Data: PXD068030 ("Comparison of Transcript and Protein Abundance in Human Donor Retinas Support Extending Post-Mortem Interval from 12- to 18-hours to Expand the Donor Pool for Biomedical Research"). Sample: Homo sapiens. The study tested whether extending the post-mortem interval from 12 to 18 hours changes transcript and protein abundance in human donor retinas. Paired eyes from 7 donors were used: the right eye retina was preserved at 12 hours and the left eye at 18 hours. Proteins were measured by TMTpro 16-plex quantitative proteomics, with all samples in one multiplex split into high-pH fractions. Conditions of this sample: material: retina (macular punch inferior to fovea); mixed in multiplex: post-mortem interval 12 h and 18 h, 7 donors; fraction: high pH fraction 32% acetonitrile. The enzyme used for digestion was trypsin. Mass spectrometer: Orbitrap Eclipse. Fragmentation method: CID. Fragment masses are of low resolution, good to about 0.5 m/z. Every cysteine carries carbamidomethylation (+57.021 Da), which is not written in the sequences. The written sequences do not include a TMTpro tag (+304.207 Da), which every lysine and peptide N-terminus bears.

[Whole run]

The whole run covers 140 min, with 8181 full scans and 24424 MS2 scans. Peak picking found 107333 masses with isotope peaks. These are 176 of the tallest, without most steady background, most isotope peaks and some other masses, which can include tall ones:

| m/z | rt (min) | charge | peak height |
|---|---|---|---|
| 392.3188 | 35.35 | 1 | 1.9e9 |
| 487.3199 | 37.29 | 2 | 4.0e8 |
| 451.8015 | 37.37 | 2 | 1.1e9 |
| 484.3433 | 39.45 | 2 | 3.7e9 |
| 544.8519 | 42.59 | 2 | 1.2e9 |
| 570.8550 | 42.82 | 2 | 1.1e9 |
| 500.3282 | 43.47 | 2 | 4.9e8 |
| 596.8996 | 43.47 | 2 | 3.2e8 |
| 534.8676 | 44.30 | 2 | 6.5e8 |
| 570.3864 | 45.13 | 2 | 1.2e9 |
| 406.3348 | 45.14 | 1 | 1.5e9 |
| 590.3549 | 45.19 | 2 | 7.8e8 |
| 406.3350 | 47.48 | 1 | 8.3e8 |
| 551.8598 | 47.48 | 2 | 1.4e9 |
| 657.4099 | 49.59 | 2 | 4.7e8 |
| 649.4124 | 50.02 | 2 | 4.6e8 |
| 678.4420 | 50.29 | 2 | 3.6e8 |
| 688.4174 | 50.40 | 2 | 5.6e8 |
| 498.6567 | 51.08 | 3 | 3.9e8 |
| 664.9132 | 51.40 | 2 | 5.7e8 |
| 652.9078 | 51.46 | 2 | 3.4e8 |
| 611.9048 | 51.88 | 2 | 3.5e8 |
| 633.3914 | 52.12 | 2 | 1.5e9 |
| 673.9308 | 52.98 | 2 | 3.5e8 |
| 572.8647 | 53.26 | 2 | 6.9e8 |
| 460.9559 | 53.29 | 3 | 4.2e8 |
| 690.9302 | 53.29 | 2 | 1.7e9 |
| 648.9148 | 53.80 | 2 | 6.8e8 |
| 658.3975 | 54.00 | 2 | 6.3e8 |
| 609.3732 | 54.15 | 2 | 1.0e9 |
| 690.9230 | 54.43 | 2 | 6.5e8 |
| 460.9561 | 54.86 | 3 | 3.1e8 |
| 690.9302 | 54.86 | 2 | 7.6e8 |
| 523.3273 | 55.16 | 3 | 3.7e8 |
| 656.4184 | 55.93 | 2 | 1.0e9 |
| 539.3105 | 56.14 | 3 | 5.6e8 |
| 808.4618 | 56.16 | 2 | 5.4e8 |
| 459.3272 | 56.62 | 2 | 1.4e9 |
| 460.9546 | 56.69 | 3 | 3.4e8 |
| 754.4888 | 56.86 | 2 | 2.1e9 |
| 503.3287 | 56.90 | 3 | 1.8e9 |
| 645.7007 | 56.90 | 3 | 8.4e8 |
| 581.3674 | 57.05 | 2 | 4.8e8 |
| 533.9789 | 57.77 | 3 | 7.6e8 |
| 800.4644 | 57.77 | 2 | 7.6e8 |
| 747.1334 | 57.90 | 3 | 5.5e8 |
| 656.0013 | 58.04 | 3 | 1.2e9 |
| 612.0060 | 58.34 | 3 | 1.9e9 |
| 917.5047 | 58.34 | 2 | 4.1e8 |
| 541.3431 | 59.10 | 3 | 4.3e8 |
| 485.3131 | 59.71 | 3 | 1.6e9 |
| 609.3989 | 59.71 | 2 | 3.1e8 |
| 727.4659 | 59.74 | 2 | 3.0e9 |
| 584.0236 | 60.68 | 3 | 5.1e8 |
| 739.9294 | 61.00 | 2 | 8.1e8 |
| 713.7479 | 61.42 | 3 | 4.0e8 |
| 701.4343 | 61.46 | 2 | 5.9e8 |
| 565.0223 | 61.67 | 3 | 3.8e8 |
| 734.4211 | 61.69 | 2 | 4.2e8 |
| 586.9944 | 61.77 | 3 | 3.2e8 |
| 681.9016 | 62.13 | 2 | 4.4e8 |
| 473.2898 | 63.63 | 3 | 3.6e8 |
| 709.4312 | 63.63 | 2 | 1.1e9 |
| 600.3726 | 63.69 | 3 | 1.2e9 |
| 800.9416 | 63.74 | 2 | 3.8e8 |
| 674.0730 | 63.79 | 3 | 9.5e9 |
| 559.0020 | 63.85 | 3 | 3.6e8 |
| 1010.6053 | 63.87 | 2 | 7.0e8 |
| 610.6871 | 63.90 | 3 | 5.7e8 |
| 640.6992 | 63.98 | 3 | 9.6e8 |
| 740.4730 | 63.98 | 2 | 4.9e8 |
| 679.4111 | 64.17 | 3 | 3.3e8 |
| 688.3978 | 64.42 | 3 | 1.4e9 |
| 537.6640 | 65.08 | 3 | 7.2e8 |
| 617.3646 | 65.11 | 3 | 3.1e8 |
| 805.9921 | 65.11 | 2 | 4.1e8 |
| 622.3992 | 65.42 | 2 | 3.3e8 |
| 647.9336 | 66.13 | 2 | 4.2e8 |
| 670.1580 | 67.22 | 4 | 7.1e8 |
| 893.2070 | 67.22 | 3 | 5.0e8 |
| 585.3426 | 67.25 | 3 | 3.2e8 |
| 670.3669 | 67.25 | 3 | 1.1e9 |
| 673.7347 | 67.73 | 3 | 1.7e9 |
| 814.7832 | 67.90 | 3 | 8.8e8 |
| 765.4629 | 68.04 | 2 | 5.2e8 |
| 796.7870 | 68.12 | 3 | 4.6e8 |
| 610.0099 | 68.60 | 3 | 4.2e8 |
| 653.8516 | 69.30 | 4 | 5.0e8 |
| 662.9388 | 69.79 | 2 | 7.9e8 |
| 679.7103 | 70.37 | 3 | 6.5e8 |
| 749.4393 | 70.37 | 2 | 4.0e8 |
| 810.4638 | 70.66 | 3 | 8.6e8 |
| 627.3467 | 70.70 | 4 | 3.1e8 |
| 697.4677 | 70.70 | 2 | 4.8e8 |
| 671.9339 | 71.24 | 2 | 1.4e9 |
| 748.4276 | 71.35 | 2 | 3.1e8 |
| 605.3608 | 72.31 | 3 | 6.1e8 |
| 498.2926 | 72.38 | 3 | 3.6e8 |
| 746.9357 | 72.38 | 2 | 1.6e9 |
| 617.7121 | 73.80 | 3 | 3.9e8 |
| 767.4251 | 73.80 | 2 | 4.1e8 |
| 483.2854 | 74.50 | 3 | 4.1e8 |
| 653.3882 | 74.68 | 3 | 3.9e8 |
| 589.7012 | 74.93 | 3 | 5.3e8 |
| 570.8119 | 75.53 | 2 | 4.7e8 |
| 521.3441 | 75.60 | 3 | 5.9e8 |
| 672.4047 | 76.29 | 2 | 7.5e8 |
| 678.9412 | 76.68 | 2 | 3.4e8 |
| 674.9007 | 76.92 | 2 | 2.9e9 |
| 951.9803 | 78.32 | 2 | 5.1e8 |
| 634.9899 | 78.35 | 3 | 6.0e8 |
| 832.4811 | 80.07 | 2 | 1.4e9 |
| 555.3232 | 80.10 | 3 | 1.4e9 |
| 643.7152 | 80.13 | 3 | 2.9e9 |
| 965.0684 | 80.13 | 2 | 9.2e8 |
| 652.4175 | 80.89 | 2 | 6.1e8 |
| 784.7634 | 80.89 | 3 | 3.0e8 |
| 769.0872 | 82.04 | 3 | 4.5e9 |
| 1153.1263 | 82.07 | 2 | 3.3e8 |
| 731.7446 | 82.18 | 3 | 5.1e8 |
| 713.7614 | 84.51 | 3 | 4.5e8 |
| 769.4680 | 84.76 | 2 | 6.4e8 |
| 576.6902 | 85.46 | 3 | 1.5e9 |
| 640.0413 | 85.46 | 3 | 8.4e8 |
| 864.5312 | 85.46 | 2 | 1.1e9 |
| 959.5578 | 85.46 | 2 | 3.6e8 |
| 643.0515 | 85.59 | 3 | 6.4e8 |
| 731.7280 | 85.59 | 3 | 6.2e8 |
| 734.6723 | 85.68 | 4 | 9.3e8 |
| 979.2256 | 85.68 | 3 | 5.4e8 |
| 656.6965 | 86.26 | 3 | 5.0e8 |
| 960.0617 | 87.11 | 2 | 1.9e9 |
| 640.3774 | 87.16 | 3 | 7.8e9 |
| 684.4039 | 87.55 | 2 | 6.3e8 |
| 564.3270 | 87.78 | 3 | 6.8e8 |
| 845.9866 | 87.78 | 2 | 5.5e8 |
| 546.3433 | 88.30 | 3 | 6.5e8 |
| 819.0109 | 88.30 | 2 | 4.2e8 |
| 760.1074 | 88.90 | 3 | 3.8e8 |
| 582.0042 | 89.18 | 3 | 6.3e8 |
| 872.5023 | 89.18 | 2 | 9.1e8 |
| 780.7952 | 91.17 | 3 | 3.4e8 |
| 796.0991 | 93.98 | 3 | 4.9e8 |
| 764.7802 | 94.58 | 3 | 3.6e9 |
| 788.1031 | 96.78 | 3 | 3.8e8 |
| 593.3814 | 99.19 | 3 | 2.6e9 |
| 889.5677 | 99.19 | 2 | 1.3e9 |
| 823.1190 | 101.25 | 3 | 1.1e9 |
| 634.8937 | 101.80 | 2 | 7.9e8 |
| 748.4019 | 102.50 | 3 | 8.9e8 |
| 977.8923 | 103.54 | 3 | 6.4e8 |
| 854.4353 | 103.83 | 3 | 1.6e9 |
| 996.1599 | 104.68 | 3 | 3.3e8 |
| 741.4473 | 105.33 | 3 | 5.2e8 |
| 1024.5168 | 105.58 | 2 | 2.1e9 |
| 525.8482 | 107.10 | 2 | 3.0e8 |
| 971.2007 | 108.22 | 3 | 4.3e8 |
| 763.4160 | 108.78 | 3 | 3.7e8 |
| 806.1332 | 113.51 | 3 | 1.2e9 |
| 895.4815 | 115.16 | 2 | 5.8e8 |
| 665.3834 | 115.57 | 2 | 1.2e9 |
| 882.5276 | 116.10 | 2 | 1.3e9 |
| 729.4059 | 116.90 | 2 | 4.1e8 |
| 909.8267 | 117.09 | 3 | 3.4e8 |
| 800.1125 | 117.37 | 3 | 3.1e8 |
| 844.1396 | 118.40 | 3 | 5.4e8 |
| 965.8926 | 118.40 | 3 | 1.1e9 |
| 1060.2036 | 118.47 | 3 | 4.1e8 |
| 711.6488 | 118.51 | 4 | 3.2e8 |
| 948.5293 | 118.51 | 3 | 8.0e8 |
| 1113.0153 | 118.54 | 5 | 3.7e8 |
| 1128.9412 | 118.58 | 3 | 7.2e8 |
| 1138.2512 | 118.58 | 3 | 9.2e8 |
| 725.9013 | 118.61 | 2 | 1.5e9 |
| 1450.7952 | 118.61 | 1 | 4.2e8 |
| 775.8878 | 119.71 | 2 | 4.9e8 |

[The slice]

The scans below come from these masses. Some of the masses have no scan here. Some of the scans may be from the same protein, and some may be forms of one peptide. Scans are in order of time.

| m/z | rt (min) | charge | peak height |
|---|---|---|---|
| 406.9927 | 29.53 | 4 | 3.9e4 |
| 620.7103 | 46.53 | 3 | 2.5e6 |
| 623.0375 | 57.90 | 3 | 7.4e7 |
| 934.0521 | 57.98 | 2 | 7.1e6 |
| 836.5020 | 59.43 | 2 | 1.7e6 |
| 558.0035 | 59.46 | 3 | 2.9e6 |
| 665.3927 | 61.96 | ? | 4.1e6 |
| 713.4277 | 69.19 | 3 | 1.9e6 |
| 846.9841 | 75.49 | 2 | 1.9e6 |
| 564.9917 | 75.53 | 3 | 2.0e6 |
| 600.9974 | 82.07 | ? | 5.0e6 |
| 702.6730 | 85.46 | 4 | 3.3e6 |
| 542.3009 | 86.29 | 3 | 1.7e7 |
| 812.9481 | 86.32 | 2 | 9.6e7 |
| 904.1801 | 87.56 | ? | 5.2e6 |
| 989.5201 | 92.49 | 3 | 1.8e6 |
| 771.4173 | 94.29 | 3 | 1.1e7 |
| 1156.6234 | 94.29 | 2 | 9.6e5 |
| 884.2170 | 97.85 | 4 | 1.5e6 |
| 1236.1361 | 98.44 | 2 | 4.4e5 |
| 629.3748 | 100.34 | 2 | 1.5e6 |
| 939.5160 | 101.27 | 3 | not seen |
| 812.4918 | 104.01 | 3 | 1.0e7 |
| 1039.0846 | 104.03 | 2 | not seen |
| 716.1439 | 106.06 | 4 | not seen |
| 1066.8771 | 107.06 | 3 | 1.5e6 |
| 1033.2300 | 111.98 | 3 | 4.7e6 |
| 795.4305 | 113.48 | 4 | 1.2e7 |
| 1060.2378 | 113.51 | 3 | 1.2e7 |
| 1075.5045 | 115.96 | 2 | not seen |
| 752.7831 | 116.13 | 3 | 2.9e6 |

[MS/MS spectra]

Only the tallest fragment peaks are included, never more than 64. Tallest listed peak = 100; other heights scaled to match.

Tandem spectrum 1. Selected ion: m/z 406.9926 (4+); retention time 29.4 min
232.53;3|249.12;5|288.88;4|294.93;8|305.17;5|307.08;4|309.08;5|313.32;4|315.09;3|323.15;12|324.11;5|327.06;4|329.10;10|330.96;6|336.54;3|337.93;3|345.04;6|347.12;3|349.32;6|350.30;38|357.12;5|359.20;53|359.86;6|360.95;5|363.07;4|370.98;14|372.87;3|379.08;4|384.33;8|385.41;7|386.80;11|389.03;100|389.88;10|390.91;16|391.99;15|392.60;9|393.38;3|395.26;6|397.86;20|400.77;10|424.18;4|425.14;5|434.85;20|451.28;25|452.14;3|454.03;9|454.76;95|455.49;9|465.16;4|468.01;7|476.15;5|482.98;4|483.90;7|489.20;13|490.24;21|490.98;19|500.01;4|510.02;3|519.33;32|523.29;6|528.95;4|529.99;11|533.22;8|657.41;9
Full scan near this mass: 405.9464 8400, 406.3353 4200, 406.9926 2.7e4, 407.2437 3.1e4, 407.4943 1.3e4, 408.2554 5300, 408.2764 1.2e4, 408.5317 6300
Leading candidate: unknown

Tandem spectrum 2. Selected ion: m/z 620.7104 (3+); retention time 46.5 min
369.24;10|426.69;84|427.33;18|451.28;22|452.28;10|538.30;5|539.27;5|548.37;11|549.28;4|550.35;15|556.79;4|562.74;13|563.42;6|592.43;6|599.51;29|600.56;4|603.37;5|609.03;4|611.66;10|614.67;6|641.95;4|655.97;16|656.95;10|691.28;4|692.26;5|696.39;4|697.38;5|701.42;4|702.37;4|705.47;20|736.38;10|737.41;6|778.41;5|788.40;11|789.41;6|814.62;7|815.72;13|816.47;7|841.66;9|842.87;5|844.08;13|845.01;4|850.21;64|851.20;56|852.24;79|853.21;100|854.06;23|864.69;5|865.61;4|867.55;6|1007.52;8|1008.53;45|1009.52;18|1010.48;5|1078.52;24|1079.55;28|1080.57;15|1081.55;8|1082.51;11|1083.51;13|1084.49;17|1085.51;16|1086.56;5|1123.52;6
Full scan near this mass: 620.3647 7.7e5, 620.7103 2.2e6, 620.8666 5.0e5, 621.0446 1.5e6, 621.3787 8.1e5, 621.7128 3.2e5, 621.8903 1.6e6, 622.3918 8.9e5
Leading candidate: KN(deam)GSQWVK (0.98)
Source protein: Actin-related protein 2/3 complex subunit 1A (ARPC1A, Q92747)
Fragment assignments: 426.69: b(2)^2, 852.24: b(2), 1008.53: y(6), 451.28: y(1), 705.47: b(7)^2, 1009.52: y(6)+i, 655.97: b(6)^2, 550.35: y(2), 562.74: b(5)^2 or y(7)^2, 736.38: y(3), 369.24: b(1)^2 or y(3)^2, 1123.52: y(7)

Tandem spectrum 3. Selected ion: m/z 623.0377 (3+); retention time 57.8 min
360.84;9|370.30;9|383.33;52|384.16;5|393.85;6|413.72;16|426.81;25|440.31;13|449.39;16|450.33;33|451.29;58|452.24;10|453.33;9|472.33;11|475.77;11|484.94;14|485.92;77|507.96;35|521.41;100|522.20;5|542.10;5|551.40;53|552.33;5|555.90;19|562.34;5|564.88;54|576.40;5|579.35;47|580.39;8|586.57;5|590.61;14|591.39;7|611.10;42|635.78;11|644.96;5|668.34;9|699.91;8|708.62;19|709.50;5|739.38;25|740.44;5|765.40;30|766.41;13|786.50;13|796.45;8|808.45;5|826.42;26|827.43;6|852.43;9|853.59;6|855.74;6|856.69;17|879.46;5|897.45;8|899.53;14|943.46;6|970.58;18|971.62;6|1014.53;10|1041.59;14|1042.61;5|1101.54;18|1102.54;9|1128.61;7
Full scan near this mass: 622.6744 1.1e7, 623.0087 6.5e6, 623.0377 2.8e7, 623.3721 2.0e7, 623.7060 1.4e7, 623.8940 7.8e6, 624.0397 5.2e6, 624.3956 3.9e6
Leading candidate: LQLELNLCQK (0.90)
Source protein: Centrosomal protein of 135 kDa (CEP135, Q66GS9)
Fragment assignments: 451.29: y(1), 564.88: b(7)^2, 579.35: y(2), 426.81: y(4)^2, 739.38: y(3), 555.90: b(7)-18^2, 452.24: y(1)+i, 370.30: y(3)^2, 852.43: y(4), 699.91: b(9)-18^2, 580.39: y(2)+i, 1128.61: b(7), 853.59: y(4)+i, 740.44: y(3)+i, 644.96: b(8)^2, 562.34: y(2)-17

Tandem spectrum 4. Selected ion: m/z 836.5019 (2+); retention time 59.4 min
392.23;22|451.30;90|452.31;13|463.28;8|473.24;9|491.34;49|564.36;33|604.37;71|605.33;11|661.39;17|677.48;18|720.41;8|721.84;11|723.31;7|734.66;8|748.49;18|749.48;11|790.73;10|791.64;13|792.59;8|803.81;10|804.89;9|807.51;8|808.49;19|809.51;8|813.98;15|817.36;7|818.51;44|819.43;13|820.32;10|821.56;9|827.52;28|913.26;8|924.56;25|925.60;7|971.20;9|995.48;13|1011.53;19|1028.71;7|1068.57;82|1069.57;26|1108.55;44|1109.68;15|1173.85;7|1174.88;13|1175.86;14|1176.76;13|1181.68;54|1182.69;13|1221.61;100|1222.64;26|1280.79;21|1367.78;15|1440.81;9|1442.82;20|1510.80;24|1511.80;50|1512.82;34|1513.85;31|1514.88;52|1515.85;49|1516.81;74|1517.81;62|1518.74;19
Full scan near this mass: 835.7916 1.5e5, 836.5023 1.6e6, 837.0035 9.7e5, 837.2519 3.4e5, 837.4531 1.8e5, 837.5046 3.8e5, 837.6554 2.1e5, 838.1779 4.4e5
Leading candidate: SVIGSSCLIK (0.99)
Source protein: Translation initiation factor eIF2B subunit gamma (EIF2B3, Q9NR50)
Fragment assignments: 1221.61: b(9), 451.30: y(1), 1068.57: y(7), 604.37: b(3), 1181.68: y(8), 491.34: b(2), 1108.55: b(8), 564.36: y(2), 827.52: precursor-18^2, 1069.57: y(7)+i, 1222.64: b(9)+i, 924.56: y(5), 392.23: b(1), 1280.79: y(9), 1011.53: y(6), 748.49: b(5), 677.48: y(3), 661.39: b(4), 1109.68: b(8)+i, 1182.69: y(8)+i, 452.31: y(1)+i, 995.48: b(7), 605.33: b(3)+i, 473.24: b(2)-18, 720.41: a(5), 807.51: a(6), 463.28: a(2), 817.36: b(6)-18, 925.60: y(5)+i

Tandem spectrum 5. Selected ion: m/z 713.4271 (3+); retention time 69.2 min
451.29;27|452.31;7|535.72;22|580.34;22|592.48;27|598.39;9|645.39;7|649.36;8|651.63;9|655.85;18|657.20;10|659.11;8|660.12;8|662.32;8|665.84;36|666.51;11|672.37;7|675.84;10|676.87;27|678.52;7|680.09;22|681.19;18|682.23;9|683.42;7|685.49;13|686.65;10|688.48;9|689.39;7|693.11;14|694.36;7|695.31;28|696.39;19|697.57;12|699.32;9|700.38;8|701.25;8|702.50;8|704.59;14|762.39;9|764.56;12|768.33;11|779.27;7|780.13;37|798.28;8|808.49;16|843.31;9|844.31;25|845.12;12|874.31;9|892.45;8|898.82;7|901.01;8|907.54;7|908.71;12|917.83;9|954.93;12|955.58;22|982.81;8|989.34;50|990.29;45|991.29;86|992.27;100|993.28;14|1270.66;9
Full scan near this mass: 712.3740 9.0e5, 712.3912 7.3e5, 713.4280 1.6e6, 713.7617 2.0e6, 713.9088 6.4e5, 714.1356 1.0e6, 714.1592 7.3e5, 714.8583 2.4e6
Leading candidate: FKGEIFLDEK (0.99)
Source protein: Peroxiredoxin-like 2A (PRXL2A, Q9BRX8)
Fragment assignments: 780.13: b(8)^2, 665.84: b(6)^2, 695.31: y(3), 592.48: b(5)^2, 451.29: y(1), 844.31: y(9)^2 or b(9)^2, 580.34: y(2), 955.58: y(5), 808.49: y(4), 452.31: b(1)

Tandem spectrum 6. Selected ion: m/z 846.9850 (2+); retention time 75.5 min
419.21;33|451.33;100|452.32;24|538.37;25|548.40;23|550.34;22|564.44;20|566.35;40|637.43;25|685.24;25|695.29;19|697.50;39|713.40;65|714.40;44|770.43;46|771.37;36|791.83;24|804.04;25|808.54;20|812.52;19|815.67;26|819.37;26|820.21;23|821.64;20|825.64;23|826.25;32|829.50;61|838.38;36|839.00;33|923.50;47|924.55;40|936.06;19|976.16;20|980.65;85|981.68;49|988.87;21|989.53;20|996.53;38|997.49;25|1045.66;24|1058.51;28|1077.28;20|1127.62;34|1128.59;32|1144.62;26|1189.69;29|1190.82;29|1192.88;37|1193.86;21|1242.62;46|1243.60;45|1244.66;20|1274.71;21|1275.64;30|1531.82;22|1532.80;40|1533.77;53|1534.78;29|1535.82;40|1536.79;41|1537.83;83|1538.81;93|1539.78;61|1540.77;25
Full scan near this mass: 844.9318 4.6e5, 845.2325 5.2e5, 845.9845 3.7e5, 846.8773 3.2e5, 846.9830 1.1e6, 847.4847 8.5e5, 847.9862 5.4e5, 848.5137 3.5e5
Leading candidate: NFFGPEFVK (0.99)
Source protein: Tyrosine-protein phosphatase non-receptor type 13 (PTPN13, Q12923)
Fragment assignments: 451.33: y(1), 980.65: y(6), 713.40: b(3), 981.68: y(6)+i, 923.50: y(5), 1242.62: b(8), 770.43: b(4), 1243.60: b(8)+i, 566.35: b(2), 697.50: y(3), 996.53: b(6), 1127.62: y(7), 419.21: b(1), 538.37: a(2), 997.49: b(6)+i, 452.32: y(1)+i, 548.40: b(2)-18, 550.34: y(2), 1274.71: y(8), 564.44: y(7)^2, 808.54: y(4)-18

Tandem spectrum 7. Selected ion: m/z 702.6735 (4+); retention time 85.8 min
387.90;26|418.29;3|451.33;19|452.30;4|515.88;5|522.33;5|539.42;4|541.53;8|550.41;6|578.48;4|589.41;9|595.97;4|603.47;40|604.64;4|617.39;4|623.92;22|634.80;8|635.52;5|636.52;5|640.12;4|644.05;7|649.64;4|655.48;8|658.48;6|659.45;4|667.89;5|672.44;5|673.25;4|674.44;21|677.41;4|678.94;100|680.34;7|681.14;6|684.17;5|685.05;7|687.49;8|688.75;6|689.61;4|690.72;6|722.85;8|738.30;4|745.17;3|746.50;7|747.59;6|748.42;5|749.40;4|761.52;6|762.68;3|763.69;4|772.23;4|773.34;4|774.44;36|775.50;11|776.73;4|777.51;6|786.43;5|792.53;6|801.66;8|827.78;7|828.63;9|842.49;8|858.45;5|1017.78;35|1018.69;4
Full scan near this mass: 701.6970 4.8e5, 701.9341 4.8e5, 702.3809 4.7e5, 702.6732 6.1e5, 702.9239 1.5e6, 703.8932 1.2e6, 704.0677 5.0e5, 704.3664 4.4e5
Leading candidate: NVNLIEVSLSDLKPPEK (0.99)
Source protein: Calmodulin-regulated spectrin-associated protein 2 (CAMSAP2, Q08AD1)
Fragment assignments: 774.44: y(4), 1017.78: b(13)^2, 387.90: y(4)^2, 451.33: y(1), 775.50: y(4)+i, 634.80: b(9)-18^2, 801.66: b(12)^2, 858.45: b(5), 677.41: y(3), 452.30: y(1)+i

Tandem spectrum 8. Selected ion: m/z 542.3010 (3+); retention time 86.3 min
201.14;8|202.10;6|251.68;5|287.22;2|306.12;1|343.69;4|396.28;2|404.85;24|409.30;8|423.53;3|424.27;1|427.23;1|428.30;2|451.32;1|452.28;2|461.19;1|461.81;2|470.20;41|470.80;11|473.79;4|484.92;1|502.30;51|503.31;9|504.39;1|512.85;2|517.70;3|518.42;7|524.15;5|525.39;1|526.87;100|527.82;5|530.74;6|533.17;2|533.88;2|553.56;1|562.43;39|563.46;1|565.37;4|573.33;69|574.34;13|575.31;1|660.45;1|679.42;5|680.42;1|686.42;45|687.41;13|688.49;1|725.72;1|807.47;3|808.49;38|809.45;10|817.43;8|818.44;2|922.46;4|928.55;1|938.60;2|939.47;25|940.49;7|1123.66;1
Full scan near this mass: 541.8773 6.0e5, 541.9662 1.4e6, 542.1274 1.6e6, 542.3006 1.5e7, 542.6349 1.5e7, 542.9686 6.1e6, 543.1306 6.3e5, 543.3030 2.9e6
Leading candidate: FLNEMIAPVMR (0.99)
Source protein: Prenylcysteine oxidase 1 (PCYOX1, Q9UHG3)
Fragment assignments: 526.87: b(6)^2, 573.33: y(5), 502.30: y(4), 686.42: y(6), 470.20: b(5)^2, 562.43: b(7)^2, 808.49: b(4), 939.47: b(5), 404.85: b(4)^2, 687.41: y(6)+i, 574.34: y(5)+i, 809.45: b(4)+i, 503.31: y(4)+i, 409.30: y(7)^2, 817.43: y(7), 940.49: b(5)+i, 530.74: y(9)^2, 251.68: y(4)^2, 679.42: b(3), 343.69: y(6)^2, 565.37: b(2), 473.79: y(8)^2, 922.46: b(5)-17, 287.22: y(5)^2, 818.44: y(7)+i, 1123.66: b(7), 680.42: b(3)+i

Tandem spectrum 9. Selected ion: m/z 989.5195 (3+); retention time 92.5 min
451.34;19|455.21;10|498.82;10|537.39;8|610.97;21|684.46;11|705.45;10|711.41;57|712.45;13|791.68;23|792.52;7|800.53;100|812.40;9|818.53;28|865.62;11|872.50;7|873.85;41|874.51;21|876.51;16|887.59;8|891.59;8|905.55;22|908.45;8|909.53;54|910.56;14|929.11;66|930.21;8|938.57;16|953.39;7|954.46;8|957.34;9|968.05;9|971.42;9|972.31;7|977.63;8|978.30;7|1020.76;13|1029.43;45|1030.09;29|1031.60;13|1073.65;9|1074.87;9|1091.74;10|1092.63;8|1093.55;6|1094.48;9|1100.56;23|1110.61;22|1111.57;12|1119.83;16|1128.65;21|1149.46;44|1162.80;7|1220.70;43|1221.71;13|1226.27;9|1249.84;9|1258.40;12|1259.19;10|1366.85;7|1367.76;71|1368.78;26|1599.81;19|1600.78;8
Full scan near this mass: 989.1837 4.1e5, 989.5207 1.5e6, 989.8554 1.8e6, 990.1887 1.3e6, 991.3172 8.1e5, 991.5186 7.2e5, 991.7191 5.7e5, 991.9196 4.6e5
Leading candidate: TSVLLSWEFPDNYNSPTPYK (0.99)
Source protein: Receptor-type tyrosine-protein phosphatase S (PTPRS, Q13332)
Fragment assignments: 800.53: y(11)^2, 1367.76: b(9), 929.11: b(13)^2, 711.41: y(3), 909.53: y(5), 1029.43: b(15)^2, 1220.70: b(8), 873.85: y(12)^2, 818.53: b(5), 1368.78: b(9)+i, 1110.61: y(7), 905.55: b(6), 610.97: b(8)^2, 1128.65: b(17)^2, 451.34: y(1), 1599.81: y(11), 938.57: y(13)^2, 910.56: y(5)+i, 1221.71: b(8)+i, 712.45: y(3)+i, 1031.60: y(14)^2, 1020.76: b(15)-18^2, 1111.57: y(7)+i, 455.21: y(5)^2, 705.45: b(4), 1091.74: b(7), 498.82: y(6)^2, 1073.65: b(7)-18, 1249.84: b(19)-18^2, 812.40: y(4), 891.59: y(5)-18, 1600.78: y(11)+i, 887.59: b(6)-18

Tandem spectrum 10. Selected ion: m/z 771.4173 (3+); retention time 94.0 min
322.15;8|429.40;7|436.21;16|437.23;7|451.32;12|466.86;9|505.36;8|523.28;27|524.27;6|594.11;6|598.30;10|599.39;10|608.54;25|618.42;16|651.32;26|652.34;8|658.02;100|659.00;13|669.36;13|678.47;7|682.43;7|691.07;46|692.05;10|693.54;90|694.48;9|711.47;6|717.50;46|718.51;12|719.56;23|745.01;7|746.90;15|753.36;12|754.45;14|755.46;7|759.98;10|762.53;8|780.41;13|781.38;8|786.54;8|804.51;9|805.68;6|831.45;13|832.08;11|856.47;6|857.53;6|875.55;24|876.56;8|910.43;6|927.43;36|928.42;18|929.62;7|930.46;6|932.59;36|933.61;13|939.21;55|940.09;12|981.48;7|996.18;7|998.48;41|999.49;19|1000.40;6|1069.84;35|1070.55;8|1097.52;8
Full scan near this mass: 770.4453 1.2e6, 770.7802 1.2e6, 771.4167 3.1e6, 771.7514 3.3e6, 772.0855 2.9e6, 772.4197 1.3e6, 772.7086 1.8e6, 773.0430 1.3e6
Leading candidate: SIIVSAGPWVAFEQSNFR (0.99)
Source protein: Beta-crystallin B1 (CRYBB1, P53674)
Fragment assignments: 658.02: b(10)^2, 693.54: b(11)^2, 939.21: b(15)^2, 691.07: y(11)^2, 717.50: b(4), 998.48: y(8), 927.43: y(7), 932.59: b(7), 1069.84: b(17)^2, 523.28: y(4), 651.32: y(5), 608.54: b(9)^2, 875.55: b(6), 719.56: y(12)^2, 999.49: y(8)+i, 928.42: y(7)+i, 618.42: b(3), 436.21: y(3), 933.61: b(7)+i, 780.41: y(6), 831.45: b(13)^2, 718.51: b(4)+i, 599.39: b(9)-18^2, 804.51: b(5), 1097.52: y(9), 322.15: y(2), 652.34: y(5)+i, 505.36: b(2), 876.56: b(6)+i, 786.54: b(5)-18, 781.38: y(6)+i, 981.48: y(8)-17, 996.18: b(16)^2, 437.23: y(3)+i, 524.27: y(4)+i, 910.43: y(7)-17, 805.68: b(5)+i

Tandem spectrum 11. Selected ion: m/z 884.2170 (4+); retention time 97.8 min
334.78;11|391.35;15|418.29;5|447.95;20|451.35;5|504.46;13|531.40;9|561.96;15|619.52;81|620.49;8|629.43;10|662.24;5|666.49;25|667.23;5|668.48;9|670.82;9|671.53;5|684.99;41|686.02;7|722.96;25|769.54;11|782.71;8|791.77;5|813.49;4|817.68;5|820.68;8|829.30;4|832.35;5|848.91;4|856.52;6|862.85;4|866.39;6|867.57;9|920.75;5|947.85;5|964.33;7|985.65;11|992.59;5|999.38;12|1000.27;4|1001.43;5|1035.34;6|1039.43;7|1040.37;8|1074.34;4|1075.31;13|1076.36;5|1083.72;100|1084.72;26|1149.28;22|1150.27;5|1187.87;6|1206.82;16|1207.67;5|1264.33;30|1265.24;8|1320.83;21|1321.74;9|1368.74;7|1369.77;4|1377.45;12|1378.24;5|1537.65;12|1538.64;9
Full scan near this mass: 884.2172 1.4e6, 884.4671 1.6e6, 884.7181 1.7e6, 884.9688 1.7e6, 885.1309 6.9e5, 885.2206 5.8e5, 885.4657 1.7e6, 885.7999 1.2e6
Leading candidate: LLHLLLDDMPVKPYSDGEGGIEDENR (0.99)
Source protein: Nuclear pore complex protein Nup205 (NUP205, Q92621)
Fragment assignments: 1083.72: y(17)^2, 619.52: b(8)^2, 684.99: b(9)^2, 1264.33: y(20)^2, 722.96: y(17)^3, 1149.28: y(18)^2, 1320.83: y(21)^2, 447.95: b(5)^2, 1206.82: y(19)^2, 561.96: b(7)^2, 391.35: b(4)^2, 504.46: b(6)^2, 1075.31: y(10) or y(17)-17^2, 1537.65: y(14), 1377.45: y(22)^2, 999.38: b(12)^2, 334.78: b(3)^2, 985.65: y(15)^2, 769.54: y(14)^2, 531.40: b(2), 1538.64: y(14)+i, 668.48: b(3), 1368.74: b(9), 1035.34: y(16)^2, 662.24: y(5), 832.35: y(7), 1369.77: b(9)+i

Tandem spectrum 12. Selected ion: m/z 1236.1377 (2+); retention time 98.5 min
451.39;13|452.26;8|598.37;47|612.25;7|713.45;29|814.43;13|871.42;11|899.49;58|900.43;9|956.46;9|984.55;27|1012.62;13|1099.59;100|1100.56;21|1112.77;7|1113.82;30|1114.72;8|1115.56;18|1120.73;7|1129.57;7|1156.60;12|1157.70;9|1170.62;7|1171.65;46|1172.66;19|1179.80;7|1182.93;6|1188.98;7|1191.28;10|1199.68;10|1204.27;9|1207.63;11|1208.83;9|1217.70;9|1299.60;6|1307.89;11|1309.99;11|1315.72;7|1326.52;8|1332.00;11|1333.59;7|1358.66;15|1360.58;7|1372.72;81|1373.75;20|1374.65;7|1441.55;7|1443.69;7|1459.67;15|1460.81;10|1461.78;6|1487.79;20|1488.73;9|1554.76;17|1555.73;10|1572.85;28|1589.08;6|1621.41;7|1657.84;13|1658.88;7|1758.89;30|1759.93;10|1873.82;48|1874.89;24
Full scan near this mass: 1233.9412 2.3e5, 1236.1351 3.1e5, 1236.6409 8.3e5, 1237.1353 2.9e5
Leading candidate: FCTTGIDGAMTIWDFK (0.99)
Source protein: Actin-related protein 2/3 complex subunit 1A (ARPC1A, Q92747)
Fragment assignments: 1099.59: b(7), 1372.72: y(9), 899.49: y(4), 1873.82: b(14), 598.37: y(2), 1758.89: y(13), 1113.82: y(6), 713.45: y(3) or b(3), 1572.85: b(12), 984.55: b(6), 1874.89: b(14)+i, 1100.56: b(7)+i, 1373.75: y(9)+i, 1487.79: y(10), 1554.76: b(12)-18, 1459.67: b(11), 1358.66: b(10), 1012.62: y(5), 451.39: y(1), 1657.84: y(12), 814.43: b(4), 1156.60: b(8), 871.42: b(5), 1555.73: b(12)-18+i, 1460.81: b(11)+i, 1199.68: a(9), 1759.93: y(13)+i, 900.43: y(4)+i, 1157.70: b(8)+i, 1488.73: y(10)+i, 956.46: a(6), 1114.72: y(6)+i, 1658.88: y(12)+i, 612.25: b(2), 1315.72: y(8)

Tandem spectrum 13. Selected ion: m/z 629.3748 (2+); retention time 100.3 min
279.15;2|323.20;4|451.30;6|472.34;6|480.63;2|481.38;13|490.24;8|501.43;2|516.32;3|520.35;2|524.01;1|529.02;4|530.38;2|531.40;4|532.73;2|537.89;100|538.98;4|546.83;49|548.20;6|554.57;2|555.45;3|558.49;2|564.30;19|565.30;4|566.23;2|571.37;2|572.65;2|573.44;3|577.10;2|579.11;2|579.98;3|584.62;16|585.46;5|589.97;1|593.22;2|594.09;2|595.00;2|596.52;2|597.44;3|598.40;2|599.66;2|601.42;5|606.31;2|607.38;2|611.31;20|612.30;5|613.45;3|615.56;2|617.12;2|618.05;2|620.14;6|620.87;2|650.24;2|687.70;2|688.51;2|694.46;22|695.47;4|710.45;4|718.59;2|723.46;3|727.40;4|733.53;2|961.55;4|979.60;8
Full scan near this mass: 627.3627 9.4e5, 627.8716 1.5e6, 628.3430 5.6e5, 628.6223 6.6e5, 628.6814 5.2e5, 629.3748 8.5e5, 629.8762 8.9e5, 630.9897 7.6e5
Leading candidate: ILYPSTLF (0.30)
Source protein: Serine/threonine-protein phosphatase 2B catalytic subunit beta isoform (PPP3CB, P16298), if the peptide is right
Fragment assignments: 694.46: b(3), 564.30: y(5), 979.60: b(6), 695.47: b(3)+i, 531.40: b(2), 565.30: y(5)+i, 961.55: b(6)-18, 727.40: y(6)

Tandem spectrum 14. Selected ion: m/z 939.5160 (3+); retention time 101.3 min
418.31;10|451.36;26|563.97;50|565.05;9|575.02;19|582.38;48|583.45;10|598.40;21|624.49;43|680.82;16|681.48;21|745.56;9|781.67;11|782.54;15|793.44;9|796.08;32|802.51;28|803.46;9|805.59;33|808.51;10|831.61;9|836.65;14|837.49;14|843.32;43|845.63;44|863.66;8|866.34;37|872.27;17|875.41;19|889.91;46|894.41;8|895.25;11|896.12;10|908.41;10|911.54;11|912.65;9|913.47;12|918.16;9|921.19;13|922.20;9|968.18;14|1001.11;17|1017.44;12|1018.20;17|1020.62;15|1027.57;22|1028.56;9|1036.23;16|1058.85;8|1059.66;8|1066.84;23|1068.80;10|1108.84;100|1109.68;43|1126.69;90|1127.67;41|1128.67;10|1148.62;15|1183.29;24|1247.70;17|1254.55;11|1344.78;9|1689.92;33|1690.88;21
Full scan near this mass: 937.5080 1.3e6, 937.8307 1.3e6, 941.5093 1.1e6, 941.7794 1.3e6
Leading candidate: LSCQNLGAVLDDVPVQGFFK via the M+1 peak (0.99)
Source protein: Protein RRP5 homolog (PDCD11, Q14690)
Fragment assignments: 1126.69: y(7), 563.97: y(7)^2, 845.63: b(13)^2, 624.49: b(9)^2, 1127.67: y(7)+i, 1689.92: b(13), 796.08: b(12)^2, 802.51: y(4), 451.36: y(1), 1183.29: b(19)^2, 1690.88: b(13)+i, 598.40: y(2), 575.02: b(8)^2, 1247.70: b(9), 1036.23: b(17)^2, 680.82: b(10)^2, 1020.62: b(6), 1148.62: b(8), 836.65: b(13)-18^2, 418.31: b(1), 803.46: y(4)+i, 793.44: b(4), 745.56: y(3), 1059.66: b(7)-18

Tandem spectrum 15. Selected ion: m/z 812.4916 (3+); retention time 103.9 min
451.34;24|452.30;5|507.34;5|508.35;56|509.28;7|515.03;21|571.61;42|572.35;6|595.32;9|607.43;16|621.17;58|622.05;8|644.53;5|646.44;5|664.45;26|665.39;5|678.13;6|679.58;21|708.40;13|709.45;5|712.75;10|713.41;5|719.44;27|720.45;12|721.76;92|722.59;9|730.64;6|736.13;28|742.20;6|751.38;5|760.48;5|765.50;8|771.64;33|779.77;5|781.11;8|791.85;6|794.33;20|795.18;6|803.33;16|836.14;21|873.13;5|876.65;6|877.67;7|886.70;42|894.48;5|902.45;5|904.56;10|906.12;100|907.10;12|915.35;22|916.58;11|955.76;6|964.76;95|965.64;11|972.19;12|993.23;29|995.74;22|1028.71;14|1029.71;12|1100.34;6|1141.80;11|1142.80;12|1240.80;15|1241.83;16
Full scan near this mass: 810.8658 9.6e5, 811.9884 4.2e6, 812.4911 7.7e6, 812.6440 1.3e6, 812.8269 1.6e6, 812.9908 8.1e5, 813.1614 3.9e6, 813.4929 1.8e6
Leading candidate: LSTLPITVDILAETGVGK (0.98)
Source protein: Elongin-A (ELOA, Q14241)
Fragment assignments: 906.12: b(15)-18^2, 964.76: b(16)^2, 508.35: y(2), 886.70: b(14)^2, 771.64: b(12)^2, 993.23: b(17)^2, 736.13: b(11)^2, 719.44: b(4), 664.45: y(4), 451.34: y(1), 915.35: b(15)^2 or y(15)^2, 836.14: b(13)^2, 679.58: b(10)^2, 607.43: y(3), 720.45: b(4)+i, 765.50: y(5), 509.28: y(2)+i, 955.76: b(16)-18^2, 894.48: y(6), 665.39: y(4)+i, 452.30: y(1)+i, 646.44: y(4)-18

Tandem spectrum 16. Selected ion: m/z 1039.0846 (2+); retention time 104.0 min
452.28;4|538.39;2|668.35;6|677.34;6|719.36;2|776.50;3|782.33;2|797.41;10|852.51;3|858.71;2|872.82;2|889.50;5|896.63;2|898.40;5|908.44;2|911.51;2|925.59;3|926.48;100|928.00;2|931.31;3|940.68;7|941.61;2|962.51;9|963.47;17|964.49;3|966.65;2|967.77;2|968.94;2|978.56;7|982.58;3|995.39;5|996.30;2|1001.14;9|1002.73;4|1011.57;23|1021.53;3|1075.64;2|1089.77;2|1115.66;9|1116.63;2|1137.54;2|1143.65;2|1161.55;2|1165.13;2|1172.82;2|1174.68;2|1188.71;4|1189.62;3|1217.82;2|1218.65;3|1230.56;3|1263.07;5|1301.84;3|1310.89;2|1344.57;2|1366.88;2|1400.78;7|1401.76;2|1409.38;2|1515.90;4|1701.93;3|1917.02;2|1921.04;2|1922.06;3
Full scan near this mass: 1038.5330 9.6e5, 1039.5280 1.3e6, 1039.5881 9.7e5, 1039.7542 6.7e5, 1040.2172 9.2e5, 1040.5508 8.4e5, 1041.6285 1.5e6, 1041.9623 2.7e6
Leading candidate: ASVDVADLIGLNLVMSR (0.90)
Source protein: BOS complex subunit TMEM147 (TMEM147, Q9BVK8)
Fragment assignments: 1115.66: y(10), 962.51: b(7), 1400.78: y(13), 677.34: b(4), 889.50: y(8), 1188.71: b(9), 1002.73: y(9), 1515.90: y(14), 1301.84: y(12), 776.50: b(5), 1701.93: y(16), 1189.62: b(9)+i, 1230.56: y(11), 1116.63: y(10)+i, 1075.64: b(8), 719.36: y(6), 1401.76: y(13)+i

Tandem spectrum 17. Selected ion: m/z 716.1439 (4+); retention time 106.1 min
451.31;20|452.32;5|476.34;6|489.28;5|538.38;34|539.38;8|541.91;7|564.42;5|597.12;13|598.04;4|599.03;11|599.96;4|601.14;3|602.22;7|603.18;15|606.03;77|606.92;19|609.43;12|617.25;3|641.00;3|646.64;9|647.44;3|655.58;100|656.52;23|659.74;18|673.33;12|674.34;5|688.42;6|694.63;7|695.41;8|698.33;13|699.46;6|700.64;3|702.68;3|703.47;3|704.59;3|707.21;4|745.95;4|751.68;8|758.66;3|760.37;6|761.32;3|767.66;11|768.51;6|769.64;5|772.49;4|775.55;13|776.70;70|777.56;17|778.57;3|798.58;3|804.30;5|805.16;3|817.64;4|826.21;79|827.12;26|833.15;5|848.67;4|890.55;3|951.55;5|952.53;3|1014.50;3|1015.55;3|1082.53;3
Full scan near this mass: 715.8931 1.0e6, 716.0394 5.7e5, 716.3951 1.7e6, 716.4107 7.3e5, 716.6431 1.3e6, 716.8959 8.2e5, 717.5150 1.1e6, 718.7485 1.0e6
Leading candidate: ELFQEMNIELVPPYMIASK via the M+1 peak (0.99)
Source protein: Actin-like protein 6A (ACTL6A, O96019)
Fragment assignments: 655.58: y(9)^2, 826.21: b(11)^2, 606.03: y(8)^2, 776.70: y(11)^2 or b(10)^2, 538.38: y(2), 451.31: y(1), 609.43: y(3), 599.03: b(7)^2, 767.66: b(10)-18^2 or y(11)-18^2, 539.38: y(2)+i, 951.55: b(5), 452.32: y(1)+i, 833.15: y(12)^2, 1082.53: b(6), 952.53: b(5)+i

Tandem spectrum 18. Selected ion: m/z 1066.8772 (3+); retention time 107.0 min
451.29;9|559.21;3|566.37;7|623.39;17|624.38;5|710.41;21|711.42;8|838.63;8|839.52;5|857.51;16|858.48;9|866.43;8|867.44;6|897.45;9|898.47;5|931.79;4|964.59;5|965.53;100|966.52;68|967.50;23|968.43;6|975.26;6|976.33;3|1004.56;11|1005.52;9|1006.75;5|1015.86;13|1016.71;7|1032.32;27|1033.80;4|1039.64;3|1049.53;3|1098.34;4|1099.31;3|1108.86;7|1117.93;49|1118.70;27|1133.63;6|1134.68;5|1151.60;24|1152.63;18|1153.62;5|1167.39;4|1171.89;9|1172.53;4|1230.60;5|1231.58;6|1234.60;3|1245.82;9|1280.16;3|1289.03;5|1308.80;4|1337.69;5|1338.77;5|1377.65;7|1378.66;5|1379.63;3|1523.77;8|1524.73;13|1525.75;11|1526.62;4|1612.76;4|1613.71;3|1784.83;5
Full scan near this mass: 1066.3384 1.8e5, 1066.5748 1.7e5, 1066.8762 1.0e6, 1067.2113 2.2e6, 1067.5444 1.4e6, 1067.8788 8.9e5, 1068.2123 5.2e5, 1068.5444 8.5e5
Leading candidate: M(ox)DWLVPATCEPIQSVFFFSGDK (0.99)
Source protein: Vitronectin (VTN, P04004)
Fragment assignments: 965.53: b(5), 966.52: b(5)+i, 1117.93: y(17)^2, 1151.60: y(7), 710.41: y(4), 1152.63: y(7)+i, 623.39: y(3), 857.51: y(5), 1004.56: y(6), 858.48: y(5)+i, 451.29: y(1), 1171.89: b(17)^2, 711.42: y(4)+i, 1523.77: b(10), 866.43: b(4), 838.63: y(12)^2, 566.37: y(2), 624.38: y(3)+i, 1337.69: y(9), 1338.77: y(9)+i, 1167.39: y(18)^2, 1033.80: y(15)^2, 1234.60: b(8)

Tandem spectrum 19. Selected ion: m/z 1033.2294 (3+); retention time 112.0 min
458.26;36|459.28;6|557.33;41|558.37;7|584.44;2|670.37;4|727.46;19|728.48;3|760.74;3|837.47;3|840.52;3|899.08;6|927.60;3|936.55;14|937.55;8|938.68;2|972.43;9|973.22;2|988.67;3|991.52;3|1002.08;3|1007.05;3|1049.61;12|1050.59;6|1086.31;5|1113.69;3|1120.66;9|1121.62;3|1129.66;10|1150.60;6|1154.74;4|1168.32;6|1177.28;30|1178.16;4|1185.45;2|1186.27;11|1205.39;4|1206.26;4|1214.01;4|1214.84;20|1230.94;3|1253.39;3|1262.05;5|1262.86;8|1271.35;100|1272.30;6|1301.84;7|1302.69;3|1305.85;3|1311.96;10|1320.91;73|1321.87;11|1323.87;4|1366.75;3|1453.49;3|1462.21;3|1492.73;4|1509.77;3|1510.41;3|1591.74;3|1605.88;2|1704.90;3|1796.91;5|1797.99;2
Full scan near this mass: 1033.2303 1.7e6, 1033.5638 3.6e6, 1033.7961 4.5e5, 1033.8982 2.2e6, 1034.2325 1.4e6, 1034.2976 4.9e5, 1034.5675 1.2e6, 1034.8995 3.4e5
Leading candidate: FGLNTVLTTDN(deam)SDLFINSIGIVPSVR (0.90)
Source protein: Prenylcysteine oxidase 1 (PCYOX1, Q9UHG3)
Fragment assignments: 1271.35: b(21)^2, 1320.91: b(22)^2, 557.33: y(5), 458.26: y(4), 1177.28: b(19)-18^2, 1214.84: b(20)^2, 727.46: y(7), 936.55: b(6), 1049.61: b(7), 1186.27: b(19)^2, 1311.96: b(22)-18^2, 1129.66: b(18)^2, 972.43: b(15)^2, 1120.66: b(18)-18^2, 937.55: b(6)+i, 558.37: y(5)+i, 1301.84: y(12), 1150.60: b(8), 899.08: b(14)^2, 459.28: y(4)+i, 1050.59: b(7)+i, 1796.91: b(14), 1154.74: y(11), 1323.87: y(25)^2, 670.37: y(6), 728.48: y(7)+i, 840.52: y(8), 1462.21: b(25)^2, 927.60: y(9), 1366.75: b(10), 1302.69: y(12)+i, 837.47: b(5), 1797.99: b(14)+i

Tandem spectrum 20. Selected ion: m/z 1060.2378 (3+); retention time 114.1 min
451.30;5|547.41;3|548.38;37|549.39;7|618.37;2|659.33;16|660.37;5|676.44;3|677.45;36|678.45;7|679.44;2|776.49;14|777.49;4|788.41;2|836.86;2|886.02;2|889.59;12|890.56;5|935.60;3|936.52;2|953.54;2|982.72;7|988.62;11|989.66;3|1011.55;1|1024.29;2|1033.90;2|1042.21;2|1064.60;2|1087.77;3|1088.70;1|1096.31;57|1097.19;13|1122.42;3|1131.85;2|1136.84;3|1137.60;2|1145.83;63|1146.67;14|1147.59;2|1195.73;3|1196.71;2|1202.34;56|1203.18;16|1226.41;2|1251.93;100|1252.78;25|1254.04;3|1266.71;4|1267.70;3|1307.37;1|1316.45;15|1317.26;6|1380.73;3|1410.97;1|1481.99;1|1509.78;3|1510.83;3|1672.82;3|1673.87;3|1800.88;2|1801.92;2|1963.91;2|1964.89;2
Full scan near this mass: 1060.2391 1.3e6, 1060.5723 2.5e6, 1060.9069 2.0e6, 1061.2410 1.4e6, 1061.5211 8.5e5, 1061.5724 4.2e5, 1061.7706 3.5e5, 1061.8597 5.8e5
Leading candidate: LEQLFEMADQYQYQVVLVEPK (0.99)
Source protein: 2',3'-cyclic-nucleotide 3'-phosphodiesterase (CNP, P09543)
Fragment assignments: 1251.93: b(18)^2, 1145.83: b(16)^2, 1096.31: b(15)^2, 1202.34: b(17)^2, 548.38: y(2), 677.45: y(3), 659.33: y(3)-18, 1316.45: b(19)^2, 776.49: y(4), 889.59: y(5), 988.62: y(6), 678.45: y(3)+i, 982.72: b(13)^2, 549.39: y(2)+i, 451.30: y(1), 1266.71: b(8), 777.49: y(4)+i, 1195.73: b(7), 547.41: b(2), 1672.82: b(11), 1509.78: b(10), 1673.87: b(11)+i, 935.60: b(5), 989.66: y(6)+i, 1510.83: b(10)+i, 1087.77: y(7), 1267.70: b(8)+i, 1800.88: b(12), 1964.89: b(13)+i, 788.41: b(4), 1196.71: b(7)+i, 1801.92: b(12)+i, 1963.91: b(13), 936.52: b(5)+i, 1064.60: b(6), 1088.70: y(7)+i

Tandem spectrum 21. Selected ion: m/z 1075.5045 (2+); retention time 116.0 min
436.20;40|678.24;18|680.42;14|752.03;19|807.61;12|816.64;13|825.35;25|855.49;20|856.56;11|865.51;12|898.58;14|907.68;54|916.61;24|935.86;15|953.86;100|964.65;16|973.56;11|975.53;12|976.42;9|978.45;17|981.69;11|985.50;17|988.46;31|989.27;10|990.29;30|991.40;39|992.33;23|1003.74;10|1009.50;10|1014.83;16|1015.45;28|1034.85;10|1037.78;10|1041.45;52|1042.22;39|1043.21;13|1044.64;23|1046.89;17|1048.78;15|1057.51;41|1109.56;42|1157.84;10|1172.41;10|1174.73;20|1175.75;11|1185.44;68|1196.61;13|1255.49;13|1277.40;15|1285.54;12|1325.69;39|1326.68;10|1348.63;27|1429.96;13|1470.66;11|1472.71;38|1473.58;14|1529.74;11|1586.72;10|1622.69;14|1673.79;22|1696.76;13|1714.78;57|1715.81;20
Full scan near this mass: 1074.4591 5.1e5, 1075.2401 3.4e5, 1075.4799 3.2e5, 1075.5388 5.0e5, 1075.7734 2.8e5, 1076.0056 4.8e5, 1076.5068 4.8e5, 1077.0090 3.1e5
Leading candidate: MPFGQLMSEFGGSGTGGW (0.99)
Source protein: Actin-related protein 2/3 complex subunit 1A (ARPC1A, Q92747)
Fragment assignments: 1714.78: y(17), 1041.45: y(11), 1109.56: b(7), 436.20: b(1), 1325.69: b(9), 1472.71: b(10), 825.35: y(9), 1673.79: b(13), 1715.81: y(17)+i, 678.24: y(8), 978.45: b(6), 1473.58: b(10)+i, 680.42: b(3), 1196.61: b(8), 1696.76: y(17)-18, 1285.54: y(13), 865.51: b(5), 1470.66: y(15), 1529.74: b(11), 1326.68: b(9)+i, 1586.72: b(12), 1172.41: y(12)

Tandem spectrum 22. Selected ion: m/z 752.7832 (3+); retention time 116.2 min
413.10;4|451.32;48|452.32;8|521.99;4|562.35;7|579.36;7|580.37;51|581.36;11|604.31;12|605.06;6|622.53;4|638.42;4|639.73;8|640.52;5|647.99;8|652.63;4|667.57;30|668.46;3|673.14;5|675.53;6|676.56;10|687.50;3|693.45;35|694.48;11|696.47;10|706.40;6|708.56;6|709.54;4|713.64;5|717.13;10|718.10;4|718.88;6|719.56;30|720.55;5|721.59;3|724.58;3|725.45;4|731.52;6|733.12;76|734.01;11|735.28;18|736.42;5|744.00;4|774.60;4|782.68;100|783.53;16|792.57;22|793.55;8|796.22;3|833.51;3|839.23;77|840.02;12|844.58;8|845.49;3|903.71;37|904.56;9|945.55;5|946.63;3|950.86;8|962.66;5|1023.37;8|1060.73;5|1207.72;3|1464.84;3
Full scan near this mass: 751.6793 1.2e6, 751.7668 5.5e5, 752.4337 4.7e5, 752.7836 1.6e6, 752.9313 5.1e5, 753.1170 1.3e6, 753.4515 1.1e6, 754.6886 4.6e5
Leading candidate: ALEIITDFSGIVLEK (0.99)
Source protein: General transcription factor 3C polypeptide 3 (GTF3C3, Q9Y5Q9)
Fragment assignments: 782.68: b(12)^2, 839.23: b(13)^2, 733.12: b(11)^2, 580.37: y(2), 451.32: y(1), 903.71: b(14)^2, 693.45: y(3), 667.57: b(10)-18^2, 792.57: y(4), 604.31: b(8)^2, 581.36: y(2)+i, 694.48: y(3)+i, 676.56: b(10)^2, 844.58: b(5), 647.99: b(9)^2, 793.55: y(4)+i, 452.32: y(1)+i, 562.35: y(2)-18, 675.53: y(3)-18, 731.52: b(4), 962.66: y(6), 1060.73: b(7), 774.60: y(4)-18, 845.49: b(5)+i, 1207.72: b(8), 1464.84: b(11)

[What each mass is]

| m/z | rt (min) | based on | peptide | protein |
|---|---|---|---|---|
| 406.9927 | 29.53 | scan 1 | no label | - |
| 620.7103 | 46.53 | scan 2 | KN(deam)GSQWVK | ARPC1A |
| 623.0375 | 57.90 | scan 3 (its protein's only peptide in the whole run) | LQLELNLCQK | CEP135 (rests on one peptide) |
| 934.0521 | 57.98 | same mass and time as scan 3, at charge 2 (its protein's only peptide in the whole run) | LQLELNLCQK | CEP135 (rests on one peptide) |
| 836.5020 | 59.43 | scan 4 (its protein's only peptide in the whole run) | SVIGSSCLIK | EIF2B3 (rests on one peptide) |
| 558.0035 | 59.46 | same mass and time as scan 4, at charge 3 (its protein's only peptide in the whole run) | SVIGSSCLIK | EIF2B3 (rests on one peptide) |
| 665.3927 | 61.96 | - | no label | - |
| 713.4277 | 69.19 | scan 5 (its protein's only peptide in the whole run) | FKGEIFLDEK | PRXL2A (rests on one peptide) |
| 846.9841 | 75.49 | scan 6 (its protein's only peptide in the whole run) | NFFGPEFVK | PTPN13 (rests on one peptide) |
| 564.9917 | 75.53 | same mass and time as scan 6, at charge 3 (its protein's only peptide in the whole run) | NFFGPEFVK | PTPN13 (rests on one peptide) |
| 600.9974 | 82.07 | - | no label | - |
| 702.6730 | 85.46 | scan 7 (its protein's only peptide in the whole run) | NVNLIEVSLSDLKPPEK | CAMSAP2 (rests on one peptide) |
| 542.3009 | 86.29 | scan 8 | FLNEMIAPVMR | PCYOX1 |
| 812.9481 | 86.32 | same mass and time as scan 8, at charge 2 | FLNEMIAPVMR | PCYOX1 |
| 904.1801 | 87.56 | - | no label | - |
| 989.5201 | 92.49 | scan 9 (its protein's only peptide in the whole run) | TSVLLSWEFPDNYNSPTPYK | PTPRS (rests on one peptide) |
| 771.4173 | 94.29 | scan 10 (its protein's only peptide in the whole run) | SIIVSAGPWVAFEQSNFR | CRYBB1 (rests on one peptide) |
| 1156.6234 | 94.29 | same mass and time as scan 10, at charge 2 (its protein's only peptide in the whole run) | SIIVSAGPWVAFEQSNFR | CRYBB1 (rests on one peptide) |
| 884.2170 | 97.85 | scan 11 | LLHLLLDDMPVKPYSDGEGGIEDENR | NUP205 |
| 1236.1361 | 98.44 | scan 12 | FCTTGIDGAMTIWDFK | ARPC1A |
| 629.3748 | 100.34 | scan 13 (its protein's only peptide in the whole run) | ILYPSTLF (only a guess) | PPP3CB, if the peptide is right (rests on one peptide) |
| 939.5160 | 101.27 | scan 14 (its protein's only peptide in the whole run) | LSCQNLGAVLDDVPVQGFFK via the M+1 peak | PDCD11 (rests on one peptide) |
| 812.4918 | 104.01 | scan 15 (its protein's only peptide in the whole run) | LSTLPITVDILAETGVGK | ELOA (rests on one peptide) |
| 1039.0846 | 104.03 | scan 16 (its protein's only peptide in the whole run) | ASVDVADLIGLNLVMSR | TMEM147 (rests on one peptide) |
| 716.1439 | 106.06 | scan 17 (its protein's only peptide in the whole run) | ELFQEMNIELVPPYMIASK via the M+1 peak | ACTL6A (rests on one peptide) |
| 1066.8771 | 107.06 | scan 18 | M(ox)DWLVPATCEPIQSVFFFSGDK | VTN |
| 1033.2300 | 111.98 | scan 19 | FGLNTVLTTDN(deam)SDLFINSIGIVPSVR | PCYOX1 |
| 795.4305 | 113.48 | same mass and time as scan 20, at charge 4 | LEQLFEMADQYQYQVVLVEPK | CNP |
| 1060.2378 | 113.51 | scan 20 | LEQLFEMADQYQYQVVLVEPK | CNP |
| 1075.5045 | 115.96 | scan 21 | MPFGQLMSEFGGSGTGGW | ARPC1A |
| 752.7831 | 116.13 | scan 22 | ALEIITDFSGIVLEK | GTF3C3 |

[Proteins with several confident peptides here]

- Scans 2, 12 and 21: 3 peptides of Actin-related protein 2/3 complex subunit 1A (ARPC1A, Q92747). These scans cover residues 37-44, 189-206 and 343-358 of its 370 residues.
- Scans 8 and 19: 2 peptides of Prenylcysteine oxidase 1 (PCYOX1, Q9UHG3). These scans cover residues 212-222 and 365-390 of its 505 residues.